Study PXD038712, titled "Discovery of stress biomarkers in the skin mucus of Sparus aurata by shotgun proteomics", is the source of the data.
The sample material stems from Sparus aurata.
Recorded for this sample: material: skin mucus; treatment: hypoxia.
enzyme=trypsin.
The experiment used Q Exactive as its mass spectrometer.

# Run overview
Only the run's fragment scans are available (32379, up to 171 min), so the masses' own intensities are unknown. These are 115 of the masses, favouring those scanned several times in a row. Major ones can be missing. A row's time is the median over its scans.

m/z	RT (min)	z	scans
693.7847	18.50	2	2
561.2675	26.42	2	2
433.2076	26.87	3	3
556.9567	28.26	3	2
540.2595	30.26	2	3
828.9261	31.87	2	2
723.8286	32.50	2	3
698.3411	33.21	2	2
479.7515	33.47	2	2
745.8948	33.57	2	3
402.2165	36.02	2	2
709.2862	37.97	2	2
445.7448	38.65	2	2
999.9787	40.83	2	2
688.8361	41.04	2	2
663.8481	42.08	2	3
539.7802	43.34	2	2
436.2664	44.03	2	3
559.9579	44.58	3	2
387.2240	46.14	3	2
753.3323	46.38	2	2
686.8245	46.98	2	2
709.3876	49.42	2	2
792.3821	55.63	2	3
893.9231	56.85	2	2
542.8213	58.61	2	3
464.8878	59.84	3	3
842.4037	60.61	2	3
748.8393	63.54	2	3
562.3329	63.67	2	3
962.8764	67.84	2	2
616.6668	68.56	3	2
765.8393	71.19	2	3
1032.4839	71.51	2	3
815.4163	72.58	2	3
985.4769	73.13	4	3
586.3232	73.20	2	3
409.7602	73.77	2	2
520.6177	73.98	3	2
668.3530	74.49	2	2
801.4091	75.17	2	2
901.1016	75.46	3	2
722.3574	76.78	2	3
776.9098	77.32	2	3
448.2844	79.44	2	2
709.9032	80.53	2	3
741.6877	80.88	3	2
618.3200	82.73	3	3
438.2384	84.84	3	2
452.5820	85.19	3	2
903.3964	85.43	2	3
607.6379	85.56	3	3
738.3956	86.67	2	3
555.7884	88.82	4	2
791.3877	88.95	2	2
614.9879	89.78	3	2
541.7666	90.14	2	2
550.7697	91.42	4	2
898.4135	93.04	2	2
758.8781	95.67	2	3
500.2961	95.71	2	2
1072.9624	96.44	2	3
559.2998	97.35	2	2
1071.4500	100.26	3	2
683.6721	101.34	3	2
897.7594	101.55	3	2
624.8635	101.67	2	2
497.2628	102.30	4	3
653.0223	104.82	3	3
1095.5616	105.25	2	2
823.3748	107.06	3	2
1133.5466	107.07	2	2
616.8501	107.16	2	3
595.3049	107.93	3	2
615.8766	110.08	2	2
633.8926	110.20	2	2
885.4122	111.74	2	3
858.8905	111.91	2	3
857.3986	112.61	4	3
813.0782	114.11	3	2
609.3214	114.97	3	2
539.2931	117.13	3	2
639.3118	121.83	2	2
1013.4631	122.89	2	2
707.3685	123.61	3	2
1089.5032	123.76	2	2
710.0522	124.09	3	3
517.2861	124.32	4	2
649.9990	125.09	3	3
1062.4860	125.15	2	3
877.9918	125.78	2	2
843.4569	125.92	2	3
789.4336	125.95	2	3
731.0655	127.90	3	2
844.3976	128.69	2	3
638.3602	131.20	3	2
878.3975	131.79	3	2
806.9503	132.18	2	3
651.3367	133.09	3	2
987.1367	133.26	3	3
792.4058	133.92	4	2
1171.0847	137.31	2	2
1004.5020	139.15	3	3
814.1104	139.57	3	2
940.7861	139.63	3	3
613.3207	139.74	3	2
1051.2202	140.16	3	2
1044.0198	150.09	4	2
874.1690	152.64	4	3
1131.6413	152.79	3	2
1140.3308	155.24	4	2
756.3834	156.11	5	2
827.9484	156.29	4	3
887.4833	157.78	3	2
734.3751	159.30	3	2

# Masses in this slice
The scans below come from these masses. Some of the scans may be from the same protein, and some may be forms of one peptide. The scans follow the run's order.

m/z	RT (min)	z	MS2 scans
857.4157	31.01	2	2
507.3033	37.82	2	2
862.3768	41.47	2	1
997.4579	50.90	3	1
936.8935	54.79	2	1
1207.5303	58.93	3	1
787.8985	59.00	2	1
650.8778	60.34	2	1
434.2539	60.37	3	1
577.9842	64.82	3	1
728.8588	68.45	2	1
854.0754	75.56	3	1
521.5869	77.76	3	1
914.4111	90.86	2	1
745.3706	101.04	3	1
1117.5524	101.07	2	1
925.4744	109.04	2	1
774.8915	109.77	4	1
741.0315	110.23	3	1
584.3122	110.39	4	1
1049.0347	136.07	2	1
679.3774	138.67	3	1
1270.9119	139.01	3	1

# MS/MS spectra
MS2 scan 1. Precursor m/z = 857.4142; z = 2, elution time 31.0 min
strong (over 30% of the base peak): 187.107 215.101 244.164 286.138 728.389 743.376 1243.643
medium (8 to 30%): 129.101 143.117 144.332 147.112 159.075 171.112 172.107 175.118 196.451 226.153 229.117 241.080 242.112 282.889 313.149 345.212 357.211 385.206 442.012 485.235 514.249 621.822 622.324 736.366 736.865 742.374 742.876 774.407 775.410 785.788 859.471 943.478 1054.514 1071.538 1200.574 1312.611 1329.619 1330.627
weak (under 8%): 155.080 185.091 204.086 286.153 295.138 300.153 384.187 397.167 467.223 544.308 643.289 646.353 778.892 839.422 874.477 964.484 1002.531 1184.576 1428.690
Peptide: no confident match

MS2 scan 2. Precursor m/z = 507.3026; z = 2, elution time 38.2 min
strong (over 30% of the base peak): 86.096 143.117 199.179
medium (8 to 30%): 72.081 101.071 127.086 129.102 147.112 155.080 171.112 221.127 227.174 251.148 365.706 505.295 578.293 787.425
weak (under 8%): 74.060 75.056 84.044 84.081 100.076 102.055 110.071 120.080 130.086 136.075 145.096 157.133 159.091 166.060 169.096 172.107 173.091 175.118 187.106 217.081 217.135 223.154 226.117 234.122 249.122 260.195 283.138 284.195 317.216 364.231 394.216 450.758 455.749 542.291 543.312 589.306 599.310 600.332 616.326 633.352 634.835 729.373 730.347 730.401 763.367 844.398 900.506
Peptide: LLGPQGSTIK [99%]
Fragment annotation: imm. T 74.060, imm. Q-NH3 84.044, imm. K-NH3 84.081, imm. L/I 86.096, imm. Q 101.071, internal GP-CO 127.086, y_1-H2O 129.102, y_1-NH3 130.086, internal LG-CO 143.117, y_1 147.112, internal GP 155.080, internal LG 171.112, a_2 199.179, internal PQ 226.117, b_2 227.174, y_2 260.195, internal GPQ 283.138, b_3 284.195, y_7(2+) 365.706, y_8(2+) 394.216, y_9(2+) 450.758, y_5 505.295, y_6-NH3 616.326, y_6 633.352, y_7 730.401, y_8 787.425, y_9 900.506

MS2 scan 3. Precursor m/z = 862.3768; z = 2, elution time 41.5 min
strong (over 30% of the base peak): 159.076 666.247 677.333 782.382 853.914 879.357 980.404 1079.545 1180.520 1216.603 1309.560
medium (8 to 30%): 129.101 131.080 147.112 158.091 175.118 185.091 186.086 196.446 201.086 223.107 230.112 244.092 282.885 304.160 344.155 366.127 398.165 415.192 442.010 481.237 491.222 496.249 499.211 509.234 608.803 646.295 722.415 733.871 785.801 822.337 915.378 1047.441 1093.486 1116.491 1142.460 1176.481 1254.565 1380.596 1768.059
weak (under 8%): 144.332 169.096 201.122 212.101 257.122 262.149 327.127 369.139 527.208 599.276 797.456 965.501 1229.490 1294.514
Peptide: SAANAESITGGVSC[+57.0215]DER [90%]
Fragment annotation: a_2 131.080, y_1-NH3 158.091, b_2 159.076, y_1 175.118, internal AN 186.086, internal AE 201.086, internal SI 201.122, b_3-H2O 212.101, b_3 230.112, internal AAN 257.122, y_2 304.160, b_4-NH3 327.127, b_4 344.155, b_5-NH3 398.165, b_5 415.192, b_6-NH3 527.208, y_5 666.247, y_7 822.337, y_8 879.357, y_9 980.404, y_10 1093.486, y_11 1180.520, y_12 1309.560, y_13 1380.596

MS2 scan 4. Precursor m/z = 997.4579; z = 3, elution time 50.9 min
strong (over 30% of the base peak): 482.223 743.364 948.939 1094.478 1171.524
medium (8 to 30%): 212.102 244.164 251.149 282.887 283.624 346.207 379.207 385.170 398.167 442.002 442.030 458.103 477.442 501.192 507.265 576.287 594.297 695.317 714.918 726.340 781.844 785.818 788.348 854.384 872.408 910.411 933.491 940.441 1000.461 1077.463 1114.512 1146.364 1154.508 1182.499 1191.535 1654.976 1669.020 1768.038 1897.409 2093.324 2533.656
Peptide: LHQQSPSSNDPPTADMLGNQEPNGEAQK [99%]
Fragment annotation: internal PN 212.102, b_2 251.149, y_3 346.207, b_3 379.207, internal PTAD 385.170, internal EPNG 398.167, internal PPTAD 482.223, internal PSSND 501.192, b_4 507.265, b_5-H2O 576.287, b_5 594.297, b_13(2+) 695.317, y_7-NH3 726.340, y_7 743.364, b_15(2+) 788.348, y_8-H2O 854.384, y_8 872.408, b_17(2+) 910.411, y_18(2+) 948.939, y_9 1000.461, b_10-NH3 1077.463, b_10 1094.478, y_10 1114.512, y_11-NH3 1154.508, y_11 1171.524, b_11 1191.535

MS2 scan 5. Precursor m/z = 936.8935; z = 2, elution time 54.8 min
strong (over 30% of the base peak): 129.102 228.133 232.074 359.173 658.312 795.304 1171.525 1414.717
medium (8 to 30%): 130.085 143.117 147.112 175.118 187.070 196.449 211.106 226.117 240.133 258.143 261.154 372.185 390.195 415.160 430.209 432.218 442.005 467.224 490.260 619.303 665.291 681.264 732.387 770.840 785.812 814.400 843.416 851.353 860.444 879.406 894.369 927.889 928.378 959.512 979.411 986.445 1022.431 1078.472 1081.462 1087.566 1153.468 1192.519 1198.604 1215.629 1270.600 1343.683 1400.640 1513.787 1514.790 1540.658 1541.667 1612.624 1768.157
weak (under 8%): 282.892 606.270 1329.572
Peptide: C[+39.9949]GLTEHNVQMNSEENK [70%]; else something unlisted [30%]
Fragment annotation: y_1-H2O 129.102, y_1-NH3 130.085, y_1 147.112, y_2 261.154, internal VQM 359.173, y_3-H2O 372.185, y_3 390.195, b_4 415.160, y_5 606.270, y_11(2+) 665.291, b_6 681.264, b_7 795.304, y_7 851.353, b_8 894.369, prec-H2O(2+) 927.889, prec-NH3(2+) 928.378, y_8 979.411, b_9 1022.431, y_9 1078.472, b_10 1153.468, y_10 1192.519, y_11 1329.572, y_13-H2O 1541.667, b_14 1612.624

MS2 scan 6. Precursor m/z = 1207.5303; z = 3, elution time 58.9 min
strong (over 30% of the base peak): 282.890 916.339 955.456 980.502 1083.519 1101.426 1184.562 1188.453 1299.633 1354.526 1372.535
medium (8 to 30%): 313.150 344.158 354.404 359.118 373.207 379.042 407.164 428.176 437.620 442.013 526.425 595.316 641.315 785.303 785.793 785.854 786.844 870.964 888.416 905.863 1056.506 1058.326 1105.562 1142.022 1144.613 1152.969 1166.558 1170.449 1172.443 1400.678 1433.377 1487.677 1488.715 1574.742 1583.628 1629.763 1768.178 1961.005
Peptide: SDSSPSSHMANSPSPNTSSSTSSTPSQQYTHLQTP [90%]
Fragment annotation: internal PNT 313.150, b_4-H2O 359.118, y_5 595.316, y_11-H2O(2+) 641.315, b_8 785.303, b_9 916.339, b_11 1101.426, b_24-NH3(2+) 1152.969, b_12-H2O 1170.449, y_10-H2O 1184.562, b_12 1188.453, y_11 1299.633, b_14-H2O 1354.526, b_14 1372.535, y_12 1400.678, y_14 1574.742, b_16 1583.628

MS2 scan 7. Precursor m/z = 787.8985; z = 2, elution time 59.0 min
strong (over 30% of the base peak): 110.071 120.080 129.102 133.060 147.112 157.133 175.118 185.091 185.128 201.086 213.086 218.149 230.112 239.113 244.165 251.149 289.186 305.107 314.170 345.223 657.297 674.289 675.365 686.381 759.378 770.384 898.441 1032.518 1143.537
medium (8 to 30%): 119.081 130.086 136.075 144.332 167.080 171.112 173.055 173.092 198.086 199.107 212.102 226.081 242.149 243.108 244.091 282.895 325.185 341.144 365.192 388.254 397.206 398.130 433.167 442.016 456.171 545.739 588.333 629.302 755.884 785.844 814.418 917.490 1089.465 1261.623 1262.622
Peptide: LAETQDEISAEVAAK [99%]
Fragment annotation: y_1-H2O 129.102, y_1-NH3 130.086, y_1 147.112, a_2 157.133, b_2 185.128, y_2 218.149, internal VAA 242.149, y_3 289.186, b_3 314.170, y_4 388.254, b_4-H2O 397.206, y_6 588.333, y_7 675.365, y_9 917.490, y_10 1032.518, y_12 1261.623, y_12 M+1 1262.622

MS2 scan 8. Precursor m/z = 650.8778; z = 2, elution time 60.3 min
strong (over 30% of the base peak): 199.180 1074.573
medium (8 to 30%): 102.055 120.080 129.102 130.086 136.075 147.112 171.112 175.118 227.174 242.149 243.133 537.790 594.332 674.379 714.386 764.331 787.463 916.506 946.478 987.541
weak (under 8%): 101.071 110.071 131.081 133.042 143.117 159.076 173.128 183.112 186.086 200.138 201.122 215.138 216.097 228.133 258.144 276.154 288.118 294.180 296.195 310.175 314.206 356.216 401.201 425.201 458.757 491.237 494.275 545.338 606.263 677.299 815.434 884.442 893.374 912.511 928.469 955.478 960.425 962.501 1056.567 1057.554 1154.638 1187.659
Peptide: LISAEIERIEK [99%]
Fragment annotation: imm. E 102.055, y_1-H2O 129.102, y_1-NH3 130.086, internal SA-CO 131.081, y_1 147.112, internal SA 159.076, internal IS-CO 173.128, internal IS-H2O 183.112, a_2 199.180, internal IS 201.122, internal EI-CO 215.138, b_2 227.174, internal EI 243.133, y_2-H2O 258.144, y_2 276.154, internal SAE 288.118, b_3-H2O 296.195, b_3 314.206, internal ISAE 401.201, y_7(2+) 458.757, y_8(2+) 494.275, y_9(2+) 537.790, y_4 545.338, y_10(2+) 594.332, y_5 674.379, y_6 787.463, b_8 912.511, y_7 916.506, y_8 987.541, y_9-H2O 1056.567, y_9-NH3 1057.554, y_9 1074.573, b_10 1154.638, y_10 1187.659
Probable co-eluting peptide: LQRELEDATESADAMNR (3+, m/z 650.31): y_1 175.118, b_2 242.149, y_4 491.237, y_5 606.263, y_6 677.299, y_7 764.331, b_7 884.442, y_8 893.374, b_8 955.478

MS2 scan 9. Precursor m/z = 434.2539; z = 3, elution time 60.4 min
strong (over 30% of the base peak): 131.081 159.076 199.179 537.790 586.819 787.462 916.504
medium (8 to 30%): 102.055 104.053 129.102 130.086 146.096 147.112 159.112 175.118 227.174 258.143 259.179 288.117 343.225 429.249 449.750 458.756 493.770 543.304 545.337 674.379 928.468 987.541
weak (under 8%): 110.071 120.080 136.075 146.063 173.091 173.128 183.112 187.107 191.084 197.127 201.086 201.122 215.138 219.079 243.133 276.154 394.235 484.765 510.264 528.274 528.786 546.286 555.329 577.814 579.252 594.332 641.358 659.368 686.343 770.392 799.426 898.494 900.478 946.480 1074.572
The same neutral mass as scan 8, in a different charge state and at about the same time. The peaks in common include scan 8's y_5, y_6, y_7, y_7(2+), y_8, y_9, y_9(2+) and y_10(2+).
Peptide: LISAEIERIEK [99%]
Fragment annotation: imm. E 102.055, y_1-H2O 129.102, y_1-NH3 130.086, internal SA-CO 131.081, y_1 147.112, internal SA 159.076, internal AE-CO 173.091, internal IS-CO 173.128, internal IS-H2O 183.112, a_2 199.179, internal AE 201.086, internal IS 201.122, internal EI-CO 215.138, b_2 227.174, internal EI 243.133, y_2-H2O 258.143, y_2 276.154, internal SAE 288.117, y_6(2+) 394.235, y_7-H2O(2+) 449.750, y_7(2+) 458.756, internal EIER 528.274, y_9-H2O(2+) 528.786, y_9(2+) 537.790, y_4 545.337, y_10(2+) 594.332, y_5 674.379, y_6 787.462, y_7-H2O 898.494, y_7 916.504, y_8 987.541, y_9 1074.572

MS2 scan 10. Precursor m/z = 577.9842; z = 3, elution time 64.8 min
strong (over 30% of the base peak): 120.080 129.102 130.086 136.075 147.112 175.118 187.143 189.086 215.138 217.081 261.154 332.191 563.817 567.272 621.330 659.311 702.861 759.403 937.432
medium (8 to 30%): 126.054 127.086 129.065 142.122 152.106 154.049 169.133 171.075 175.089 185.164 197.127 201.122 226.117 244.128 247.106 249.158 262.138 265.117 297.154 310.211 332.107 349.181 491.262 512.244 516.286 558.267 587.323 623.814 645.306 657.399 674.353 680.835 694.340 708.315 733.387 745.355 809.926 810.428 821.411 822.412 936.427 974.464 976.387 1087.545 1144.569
Peptide: LTIYDARPSVNAVANK [99%]
Fragment annotation: y_1-H2O 129.102, y_1-NH3 130.086, imm. Y 136.075, y_1 147.112, a_2 187.143, b_2-H2O 197.127, b_2 215.138, y_2-NH3 244.128, y_2 261.154, b_3-H2O 310.211, y_3 332.191, y_11(2+) 563.817, y_12(2+) 621.330, y_13(2+) 702.861, y_14(2+) 759.403, y_15(2+) 809.926, y_15(2+) M+1 810.428

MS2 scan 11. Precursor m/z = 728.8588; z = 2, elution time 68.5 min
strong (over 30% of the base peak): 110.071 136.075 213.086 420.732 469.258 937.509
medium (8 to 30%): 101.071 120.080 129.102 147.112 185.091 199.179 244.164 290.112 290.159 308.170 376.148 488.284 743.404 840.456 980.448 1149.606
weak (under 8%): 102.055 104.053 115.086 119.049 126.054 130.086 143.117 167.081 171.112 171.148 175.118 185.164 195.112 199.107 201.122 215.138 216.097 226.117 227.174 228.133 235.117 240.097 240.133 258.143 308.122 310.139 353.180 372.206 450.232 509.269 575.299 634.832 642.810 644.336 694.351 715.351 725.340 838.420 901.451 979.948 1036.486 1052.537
Peptide: GSYPDPPPSAPFPK [99%]
Fragment annotation: imm. F 120.080, y_1-H2O 129.102, y_1-NH3 130.086, imm. Y 136.075, y_1 147.112, internal PS-H2O 167.081, internal PS 185.091, internal PP 195.112, internal PD 213.086, y_2 244.164, b_3-H2O 290.112, b_3 308.122, internal PDP 310.139, internal PPSA 353.180, y_7(2+) 372.206, internal YPD 376.148, y_8(2+) 420.732, internal PPPSA 450.232, y_9(2+) 469.258, y_4 488.284, y_11(2+) 575.299, y_7 743.404, y_8 840.456, y_9 937.509, y_10 1052.537
Probable co-eluting peptide: GIHPTIISESFQK (2+, m/z 728.89): b_2 171.112, b_3 308.170, y_4 509.269, y_6 725.340, y_7 838.420, y_10 1149.606

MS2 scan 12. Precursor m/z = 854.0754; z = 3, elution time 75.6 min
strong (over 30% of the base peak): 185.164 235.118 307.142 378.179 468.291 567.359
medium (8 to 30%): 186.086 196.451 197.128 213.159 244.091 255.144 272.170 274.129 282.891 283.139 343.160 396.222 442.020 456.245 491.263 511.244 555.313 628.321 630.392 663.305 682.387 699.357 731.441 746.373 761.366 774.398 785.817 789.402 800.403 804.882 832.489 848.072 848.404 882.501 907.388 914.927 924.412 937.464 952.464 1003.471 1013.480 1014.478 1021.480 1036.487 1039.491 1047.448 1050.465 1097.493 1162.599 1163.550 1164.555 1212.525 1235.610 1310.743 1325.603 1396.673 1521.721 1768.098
Peptide: EQ[+0.9840]RGEYGSRVGGGGGGGDSLDVPVPR as its M+1 isotope [40%]; else EQRGEYGSRVGGGGGGGDSLDVPVPR as its M+2 isotope [20%]; else something unlisted [40%]
The extra dalton could be deamidation or an isotope peak.
Fragment annotation for the leading candidate: y_2-NH3 255.144, y_2 272.170, y_4 468.291, y_5 567.359, y_6 682.387, prec-NH3(3+) 848.072, prec-NH3(3+) M+1 848.404, y_8 882.501, b_9-NH3 1047.448, b_10 1163.550, b_10 M+1 1164.555, y_16 1396.673

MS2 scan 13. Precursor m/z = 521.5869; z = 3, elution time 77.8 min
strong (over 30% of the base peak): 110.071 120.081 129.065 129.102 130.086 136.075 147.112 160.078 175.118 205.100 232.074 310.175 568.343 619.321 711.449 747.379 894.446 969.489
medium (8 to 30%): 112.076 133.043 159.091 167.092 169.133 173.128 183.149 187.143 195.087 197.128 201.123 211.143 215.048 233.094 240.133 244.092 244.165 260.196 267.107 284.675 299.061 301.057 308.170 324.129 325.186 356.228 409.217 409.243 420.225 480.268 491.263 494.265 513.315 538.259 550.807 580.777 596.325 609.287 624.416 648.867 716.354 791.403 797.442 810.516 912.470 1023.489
Peptide: MTLGHEFGAGAAC[+57.0215]LK [99%]
Fragment annotation: imm. H 110.071, imm. F 120.081, y_1-H2O 129.102, y_1-NH3 130.086, imm. C(cam) 133.043, y_1 147.112, a_2 205.100, b_2 233.094, y_2 260.196, internal LGH 308.170, internal GHE 324.129, internal TLGH 409.217, y_3 420.225, y_4 491.263, y_11(2+) 580.777, y_12(2+) 609.287, y_6 619.321, y_14(2+) 716.354, y_8 747.379, y_9 894.446, y_10 1023.489

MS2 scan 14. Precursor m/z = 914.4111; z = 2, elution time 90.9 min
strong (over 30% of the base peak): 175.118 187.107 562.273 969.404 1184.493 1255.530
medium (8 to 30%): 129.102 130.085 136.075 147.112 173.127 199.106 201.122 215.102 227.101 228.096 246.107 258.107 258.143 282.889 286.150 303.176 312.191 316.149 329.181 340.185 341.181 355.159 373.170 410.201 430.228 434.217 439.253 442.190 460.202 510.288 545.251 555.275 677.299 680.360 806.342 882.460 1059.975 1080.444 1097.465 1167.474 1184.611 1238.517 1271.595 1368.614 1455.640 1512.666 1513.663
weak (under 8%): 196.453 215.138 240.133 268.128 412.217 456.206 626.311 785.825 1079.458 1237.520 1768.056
Peptide: DVTGSLASQYEDQMQR [99%]
Fragment annotation: imm. Y 136.075, internal VT-CO 173.127, y_1 175.118, a_2 187.107, internal VT 201.122, b_2 215.102, internal TGS-H2O 228.096, internal VTG-H2O 240.133, internal TGS 246.107, internal VTG 258.143, y_2-NH3 286.150, y_2 303.176, b_3 316.149, internal GSLA 329.181, b_4-H2O 355.159, b_4 373.170, y_3 434.217, b_5-H2O 442.190, b_5 460.202, y_4-NH3 545.251, b_6-H2O 555.275, y_4 562.273, b_7-H2O 626.311, y_5 677.299, y_6 806.342, y_7 969.404, y_8-H2O 1079.458, y_8-NH3 1080.444, y_8 1097.465, y_9-NH3 1167.474, y_9 1184.493, y_10-H2O 1237.520, y_10-H2O M+1 1238.517, y_10 1255.530, y_11 1368.614, y_12 1455.640, y_13 1512.666, y_13 M+1 1513.663

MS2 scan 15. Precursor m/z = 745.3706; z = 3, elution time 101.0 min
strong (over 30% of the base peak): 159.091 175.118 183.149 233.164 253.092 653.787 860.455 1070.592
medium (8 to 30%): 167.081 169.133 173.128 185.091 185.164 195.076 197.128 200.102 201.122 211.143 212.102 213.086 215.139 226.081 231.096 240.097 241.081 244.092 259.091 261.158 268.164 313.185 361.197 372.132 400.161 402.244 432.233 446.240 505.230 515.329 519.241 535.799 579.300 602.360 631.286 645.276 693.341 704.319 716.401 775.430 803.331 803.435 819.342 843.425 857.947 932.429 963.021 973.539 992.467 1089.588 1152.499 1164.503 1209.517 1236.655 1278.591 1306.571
Peptide: IFEEVDSTNEPLGSNSIQVR [99%]
Fragment annotation: y_1 175.118, a_2 233.164, b_2 261.158, internal PLG 268.164, y_3 402.244, internal FEEV 505.230, y_4 515.329, b_4 519.241, y_10(2+) 535.799, y_5 602.360, y_6 716.401, y_7 803.435, y_8-NH3 843.425, y_8 860.455, y_9 973.539, y_10 1070.592, b_10 1164.503

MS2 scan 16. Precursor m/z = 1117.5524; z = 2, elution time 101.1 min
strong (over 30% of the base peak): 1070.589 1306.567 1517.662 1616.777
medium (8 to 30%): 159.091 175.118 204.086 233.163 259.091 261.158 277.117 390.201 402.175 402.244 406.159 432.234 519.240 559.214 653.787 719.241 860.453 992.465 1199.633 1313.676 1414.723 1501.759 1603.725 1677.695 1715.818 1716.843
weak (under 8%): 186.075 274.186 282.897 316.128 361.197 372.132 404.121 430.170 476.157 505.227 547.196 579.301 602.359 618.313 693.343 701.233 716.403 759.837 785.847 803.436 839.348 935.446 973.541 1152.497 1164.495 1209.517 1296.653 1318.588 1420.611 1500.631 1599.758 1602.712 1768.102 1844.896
The same neutral mass as scan 15, at another charge and at about the same time. The peaks in common include scan 15's y_1, y_3, y_5, y_6, y_7, y_8, y_9 and y_10.
Peptide: IFEEVDSTNEPLGSNSIQVR [99%]
Fragment annotation: y_1 175.118, a_2 233.163, internal EE 259.091, b_2 261.158, y_2 274.186, internal FE 277.117, b_3 390.201, y_3 402.244, internal FEE 406.159, internal FEEV 505.227, b_4 519.240, y_5 602.359, b_5 618.313, y_6 716.403, y_7 803.436, y_8 860.453, y_9 973.541, y_10 1070.589, b_10 1164.495, y_11 1199.633, y_12-NH3 1296.653, y_12 1313.676, y_13 1414.723, y_14 1501.759, y_15-NH3 1599.758, y_15 1616.777, y_17 1844.896
Probable co-eluting peptide: AGDWEC[+57.0215]PNPGC[+57.0215]GNQNFAWR (2+, m/z 1118.46): y_2 361.197, b_4 430.170, y_3 432.234, b_5 559.214, y_4 579.301, y_5 693.343, b_6 719.241, y_7 935.446, y_8 992.465, y_9 1152.497, y_10 1209.517, y_11 1306.567, y_12 1420.611, y_13 1517.662, y_14 1677.695

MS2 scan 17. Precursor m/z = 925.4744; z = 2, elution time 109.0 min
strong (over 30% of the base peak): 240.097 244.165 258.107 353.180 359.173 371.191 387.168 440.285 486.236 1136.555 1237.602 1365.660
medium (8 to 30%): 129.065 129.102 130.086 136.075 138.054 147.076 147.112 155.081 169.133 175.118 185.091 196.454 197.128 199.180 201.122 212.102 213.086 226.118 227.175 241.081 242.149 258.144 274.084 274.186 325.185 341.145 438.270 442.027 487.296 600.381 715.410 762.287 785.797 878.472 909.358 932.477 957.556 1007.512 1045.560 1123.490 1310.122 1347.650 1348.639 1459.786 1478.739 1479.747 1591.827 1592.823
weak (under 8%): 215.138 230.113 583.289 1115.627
Peptide: EQLLQTEEYDLNVVR as its M+1 isotope [99%]
Fragment annotation: imm. Y 136.075, y_1 175.118, internal LL-CO 199.180, internal LL 227.175, a_2 230.113, b_2-H2O 240.097, b_2-NH3 241.081, internal QL 242.149, b_2 258.107, y_2 274.186, b_3-H2O 353.180, b_3 371.191, y_4 487.296, y_5 600.381, y_6 715.410, y_7 878.472, y_8 1007.512, y_9 1136.555, y_10 1237.602, y_11-H2O 1347.650, y_11-NH3 1348.639, y_11 1365.660, y_12 1478.739, y_12 M+1 1479.747, y_13 1591.827, y_13 M+1 1592.823

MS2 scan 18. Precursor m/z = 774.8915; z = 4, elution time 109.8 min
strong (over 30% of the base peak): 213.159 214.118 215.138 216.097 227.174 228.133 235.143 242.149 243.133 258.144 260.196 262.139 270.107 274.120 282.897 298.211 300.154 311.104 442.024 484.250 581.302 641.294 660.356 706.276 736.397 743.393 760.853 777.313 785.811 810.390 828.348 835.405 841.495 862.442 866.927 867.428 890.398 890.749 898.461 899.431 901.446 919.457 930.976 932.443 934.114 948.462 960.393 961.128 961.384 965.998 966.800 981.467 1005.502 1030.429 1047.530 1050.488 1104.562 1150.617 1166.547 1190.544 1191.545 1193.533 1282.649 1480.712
Peptide: VVVLESRPTDNPTAHSNLYILAGHENSY [90%]
Fragment annotation: b_3 298.211, y_6 706.276, y_7 777.313, b_24(3+) 862.442, y_8 890.398, b_18(2+) 965.998, y_26(3+) 966.800, b_19(2+) 1047.530, y_10 1166.547, y_13 1480.712

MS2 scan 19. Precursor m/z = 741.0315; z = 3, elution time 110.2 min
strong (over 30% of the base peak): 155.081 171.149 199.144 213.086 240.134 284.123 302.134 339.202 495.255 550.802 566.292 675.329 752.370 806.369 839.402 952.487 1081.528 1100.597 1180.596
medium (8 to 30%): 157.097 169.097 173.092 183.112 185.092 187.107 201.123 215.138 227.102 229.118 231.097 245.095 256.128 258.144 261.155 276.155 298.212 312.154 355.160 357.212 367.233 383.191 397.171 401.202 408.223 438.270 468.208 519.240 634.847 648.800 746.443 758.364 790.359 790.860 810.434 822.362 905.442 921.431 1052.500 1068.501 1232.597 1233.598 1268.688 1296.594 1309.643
Peptide: DLKPENLLFTDESENSEIK [45%]; else PGEVIYKC[+57.0215]PKC[+57.0215]C[+57.0215]SIKPER [10%]; else something unlisted [45%]
More than one peptide fits the precursor and some of the fragments.
Fragment annotation for the leading candidate: a_2 201.123, b_2 229.118, b_3-H2O 339.202, b_3 357.212, b_5-NH3 566.292, b_7 810.434
Probable co-eluting peptide: DVPAPEQPELFLK (2+, m/z 741.90): b_3 312.154, b_4 383.191, y_6 746.443, y_9 1100.597, y_11 1268.688

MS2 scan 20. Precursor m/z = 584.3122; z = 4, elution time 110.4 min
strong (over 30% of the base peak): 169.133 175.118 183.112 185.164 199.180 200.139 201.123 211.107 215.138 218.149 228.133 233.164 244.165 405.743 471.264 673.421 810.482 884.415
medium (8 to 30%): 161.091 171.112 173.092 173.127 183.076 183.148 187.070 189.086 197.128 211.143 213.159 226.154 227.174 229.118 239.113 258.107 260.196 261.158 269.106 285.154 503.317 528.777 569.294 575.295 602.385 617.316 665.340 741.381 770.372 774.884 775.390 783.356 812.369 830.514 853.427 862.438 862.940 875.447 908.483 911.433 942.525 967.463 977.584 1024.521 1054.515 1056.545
Peptide: INLNGVHTSSGVVDMHAVTALAK [90%]
Fragment annotation: a_2 200.139, y_2-NH3 201.123, b_2-NH3 211.107, y_2 218.149, b_2 228.133, internal LNG 285.154, y_8(2+) 405.743, y_9(2+) 471.264, y_5 503.317, y_10(2+) 528.777, y_17(3+) 575.295, y_6 602.385, y_20(3+) 665.340, y_7 673.421, y_8 810.482, y_17-H2O(2+) 853.427, y_17(2+) 862.438, y_17(2+) M+1 862.940, y_10 1056.545

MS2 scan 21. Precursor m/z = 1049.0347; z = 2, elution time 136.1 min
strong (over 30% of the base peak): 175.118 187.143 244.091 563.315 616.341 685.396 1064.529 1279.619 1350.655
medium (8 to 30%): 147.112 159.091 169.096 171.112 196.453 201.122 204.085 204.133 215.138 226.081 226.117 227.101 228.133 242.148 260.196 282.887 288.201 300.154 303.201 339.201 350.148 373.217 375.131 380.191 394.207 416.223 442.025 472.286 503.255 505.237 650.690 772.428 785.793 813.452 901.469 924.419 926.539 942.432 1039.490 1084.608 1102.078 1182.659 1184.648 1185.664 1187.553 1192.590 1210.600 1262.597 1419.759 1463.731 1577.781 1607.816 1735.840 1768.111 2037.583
Peptide: TLFGTNLASQYEGVLSGPSR [99%]
Fragment annotation: y_1 175.118, a_2 187.143, internal LS 201.122, b_2 215.138, internal NL 228.133, y_4 416.223, y_5 503.255, y_6 616.341, y_8 772.428, y_9 901.469, y_10 1064.529, y_11 1192.590, y_12-NH3 1262.597, y_12 1279.619, y_13 1350.655, y_14 1463.731, y_15 1577.781, y_17 1735.840

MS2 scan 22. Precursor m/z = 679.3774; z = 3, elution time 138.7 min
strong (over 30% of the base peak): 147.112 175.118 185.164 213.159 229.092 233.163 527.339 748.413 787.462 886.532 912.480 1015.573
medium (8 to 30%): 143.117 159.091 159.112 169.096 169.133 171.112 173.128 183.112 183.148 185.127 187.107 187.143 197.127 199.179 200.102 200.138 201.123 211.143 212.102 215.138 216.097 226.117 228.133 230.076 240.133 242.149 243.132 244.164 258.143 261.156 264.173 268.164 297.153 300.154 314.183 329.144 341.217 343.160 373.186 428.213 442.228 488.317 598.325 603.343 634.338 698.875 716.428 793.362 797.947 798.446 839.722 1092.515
Peptide: VLNDVVIQLLGDDDPRVR [90%]
Fragment annotation: y_1 175.118, a_2 185.164, b_2 213.159, y_4(2+) 264.173, internal NDV 329.144, internal VIQ 341.217, internal LND 343.160, internal NDVV 428.213, b_4 442.228, y_4 527.339, y_12(2+) 698.875, y_13(2+) 748.413, y_14(2+) 797.947, y_14(2+) M+1 798.446, y_16(2+) 912.480

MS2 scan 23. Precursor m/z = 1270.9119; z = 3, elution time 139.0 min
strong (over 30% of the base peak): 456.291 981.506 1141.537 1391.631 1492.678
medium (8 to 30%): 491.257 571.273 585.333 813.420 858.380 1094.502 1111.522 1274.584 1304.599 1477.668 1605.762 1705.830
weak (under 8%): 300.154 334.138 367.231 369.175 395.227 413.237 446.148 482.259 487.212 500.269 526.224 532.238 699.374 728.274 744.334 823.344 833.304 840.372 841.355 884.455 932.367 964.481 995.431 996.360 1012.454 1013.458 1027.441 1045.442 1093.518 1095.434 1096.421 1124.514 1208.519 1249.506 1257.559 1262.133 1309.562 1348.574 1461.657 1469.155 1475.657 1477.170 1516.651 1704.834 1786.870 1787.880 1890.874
Peptide: not identified

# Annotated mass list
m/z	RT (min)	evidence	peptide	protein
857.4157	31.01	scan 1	unknown	-
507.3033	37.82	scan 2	LLGPQGSTIK	KHDRBS1
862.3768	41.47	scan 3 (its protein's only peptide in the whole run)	SAANAESITGGVSC[+57.0215]DER	si:ch211-11k18.4 (rests on one peptide)
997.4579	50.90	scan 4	LHQQSPSSNDPPTADMLGNQEPNGEAQK	HTT
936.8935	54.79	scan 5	C[+39.9949]GLTEHNVQMNSEENK (uncertain)	TES, if the peptide is right
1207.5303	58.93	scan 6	SDSSPSSHMANSPSPNTSSSTSSTPSQQYTHLQTP	MTM1
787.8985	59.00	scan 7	LAETQDEISAEVAAK	a variant or close relative of LUC7L
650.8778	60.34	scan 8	LISAEIERIEK	KHDRBS1
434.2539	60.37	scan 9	LISAEIERIEK	KHDRBS1
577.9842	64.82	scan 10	LTIYDARPSVNAVANK	MTM1
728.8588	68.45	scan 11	GSYPDPPPSAPFPK	GALC
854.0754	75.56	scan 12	EQ[+0.9840]RGEYGSRVGGGGGGGDSLDVPVPR as its M+1 isotope (only a guess)	FUBP1, if the peptide is right
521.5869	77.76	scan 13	MTLGHEFGAGAAC[+57.0215]LK	TES
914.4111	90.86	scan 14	DVTGSLASQYEDQMQR	Complement C3-like (A0A671XQY0)
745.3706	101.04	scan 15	IFEEVDSTNEPLGSNSIQVR	IGBP1C
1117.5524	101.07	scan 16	IFEEVDSTNEPLGSNSIQVR	IGBP1C
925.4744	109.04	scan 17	EQLLQTEEYDLNVVR as its M+1 isotope	REL
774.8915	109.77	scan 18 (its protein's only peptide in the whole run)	VVVLESRPTDNPTAHSNLYILAGHENSY	MAP4K3 (rests on one peptide)
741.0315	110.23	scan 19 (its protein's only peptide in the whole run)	DLKPENLLFTDESENSEIK (only a guess)	RPS6KA5, if the peptide is right (rests on one peptide)
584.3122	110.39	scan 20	INLNGVHTSSGVVDMHAVTALAK	Ubiquitin-conjugating enzyme E2 variant 1 (A0A671UAJ3)
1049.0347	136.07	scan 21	TLFGTNLASQYEGVLSGPSR	HTT
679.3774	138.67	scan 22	VLNDVVIQLLGDDDPRVR	HTT
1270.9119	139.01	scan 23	unknown	-

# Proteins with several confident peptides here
- Scans 2, 8 and 9: 2 peptides of KH domain-containing, RNA-binding, signal transduction-associated protein 1 (KHDRBS1, A0A671XDZ3). These scans cover residues 52-62 and 105-114 of its 383 residues.
- Scans 4, 21 and 22: 3 peptides of Huntingtin (HTT, A0A671YLK0). These scans cover residues 853-870, 1290-1309 and 1686-1713 of its 3130 residues.
- Scans 6 and 10: 2 peptides of Myotubularin (MTM1, A0A671WI66). These scans cover residues 271-286 and 572-606 of its 607 residues.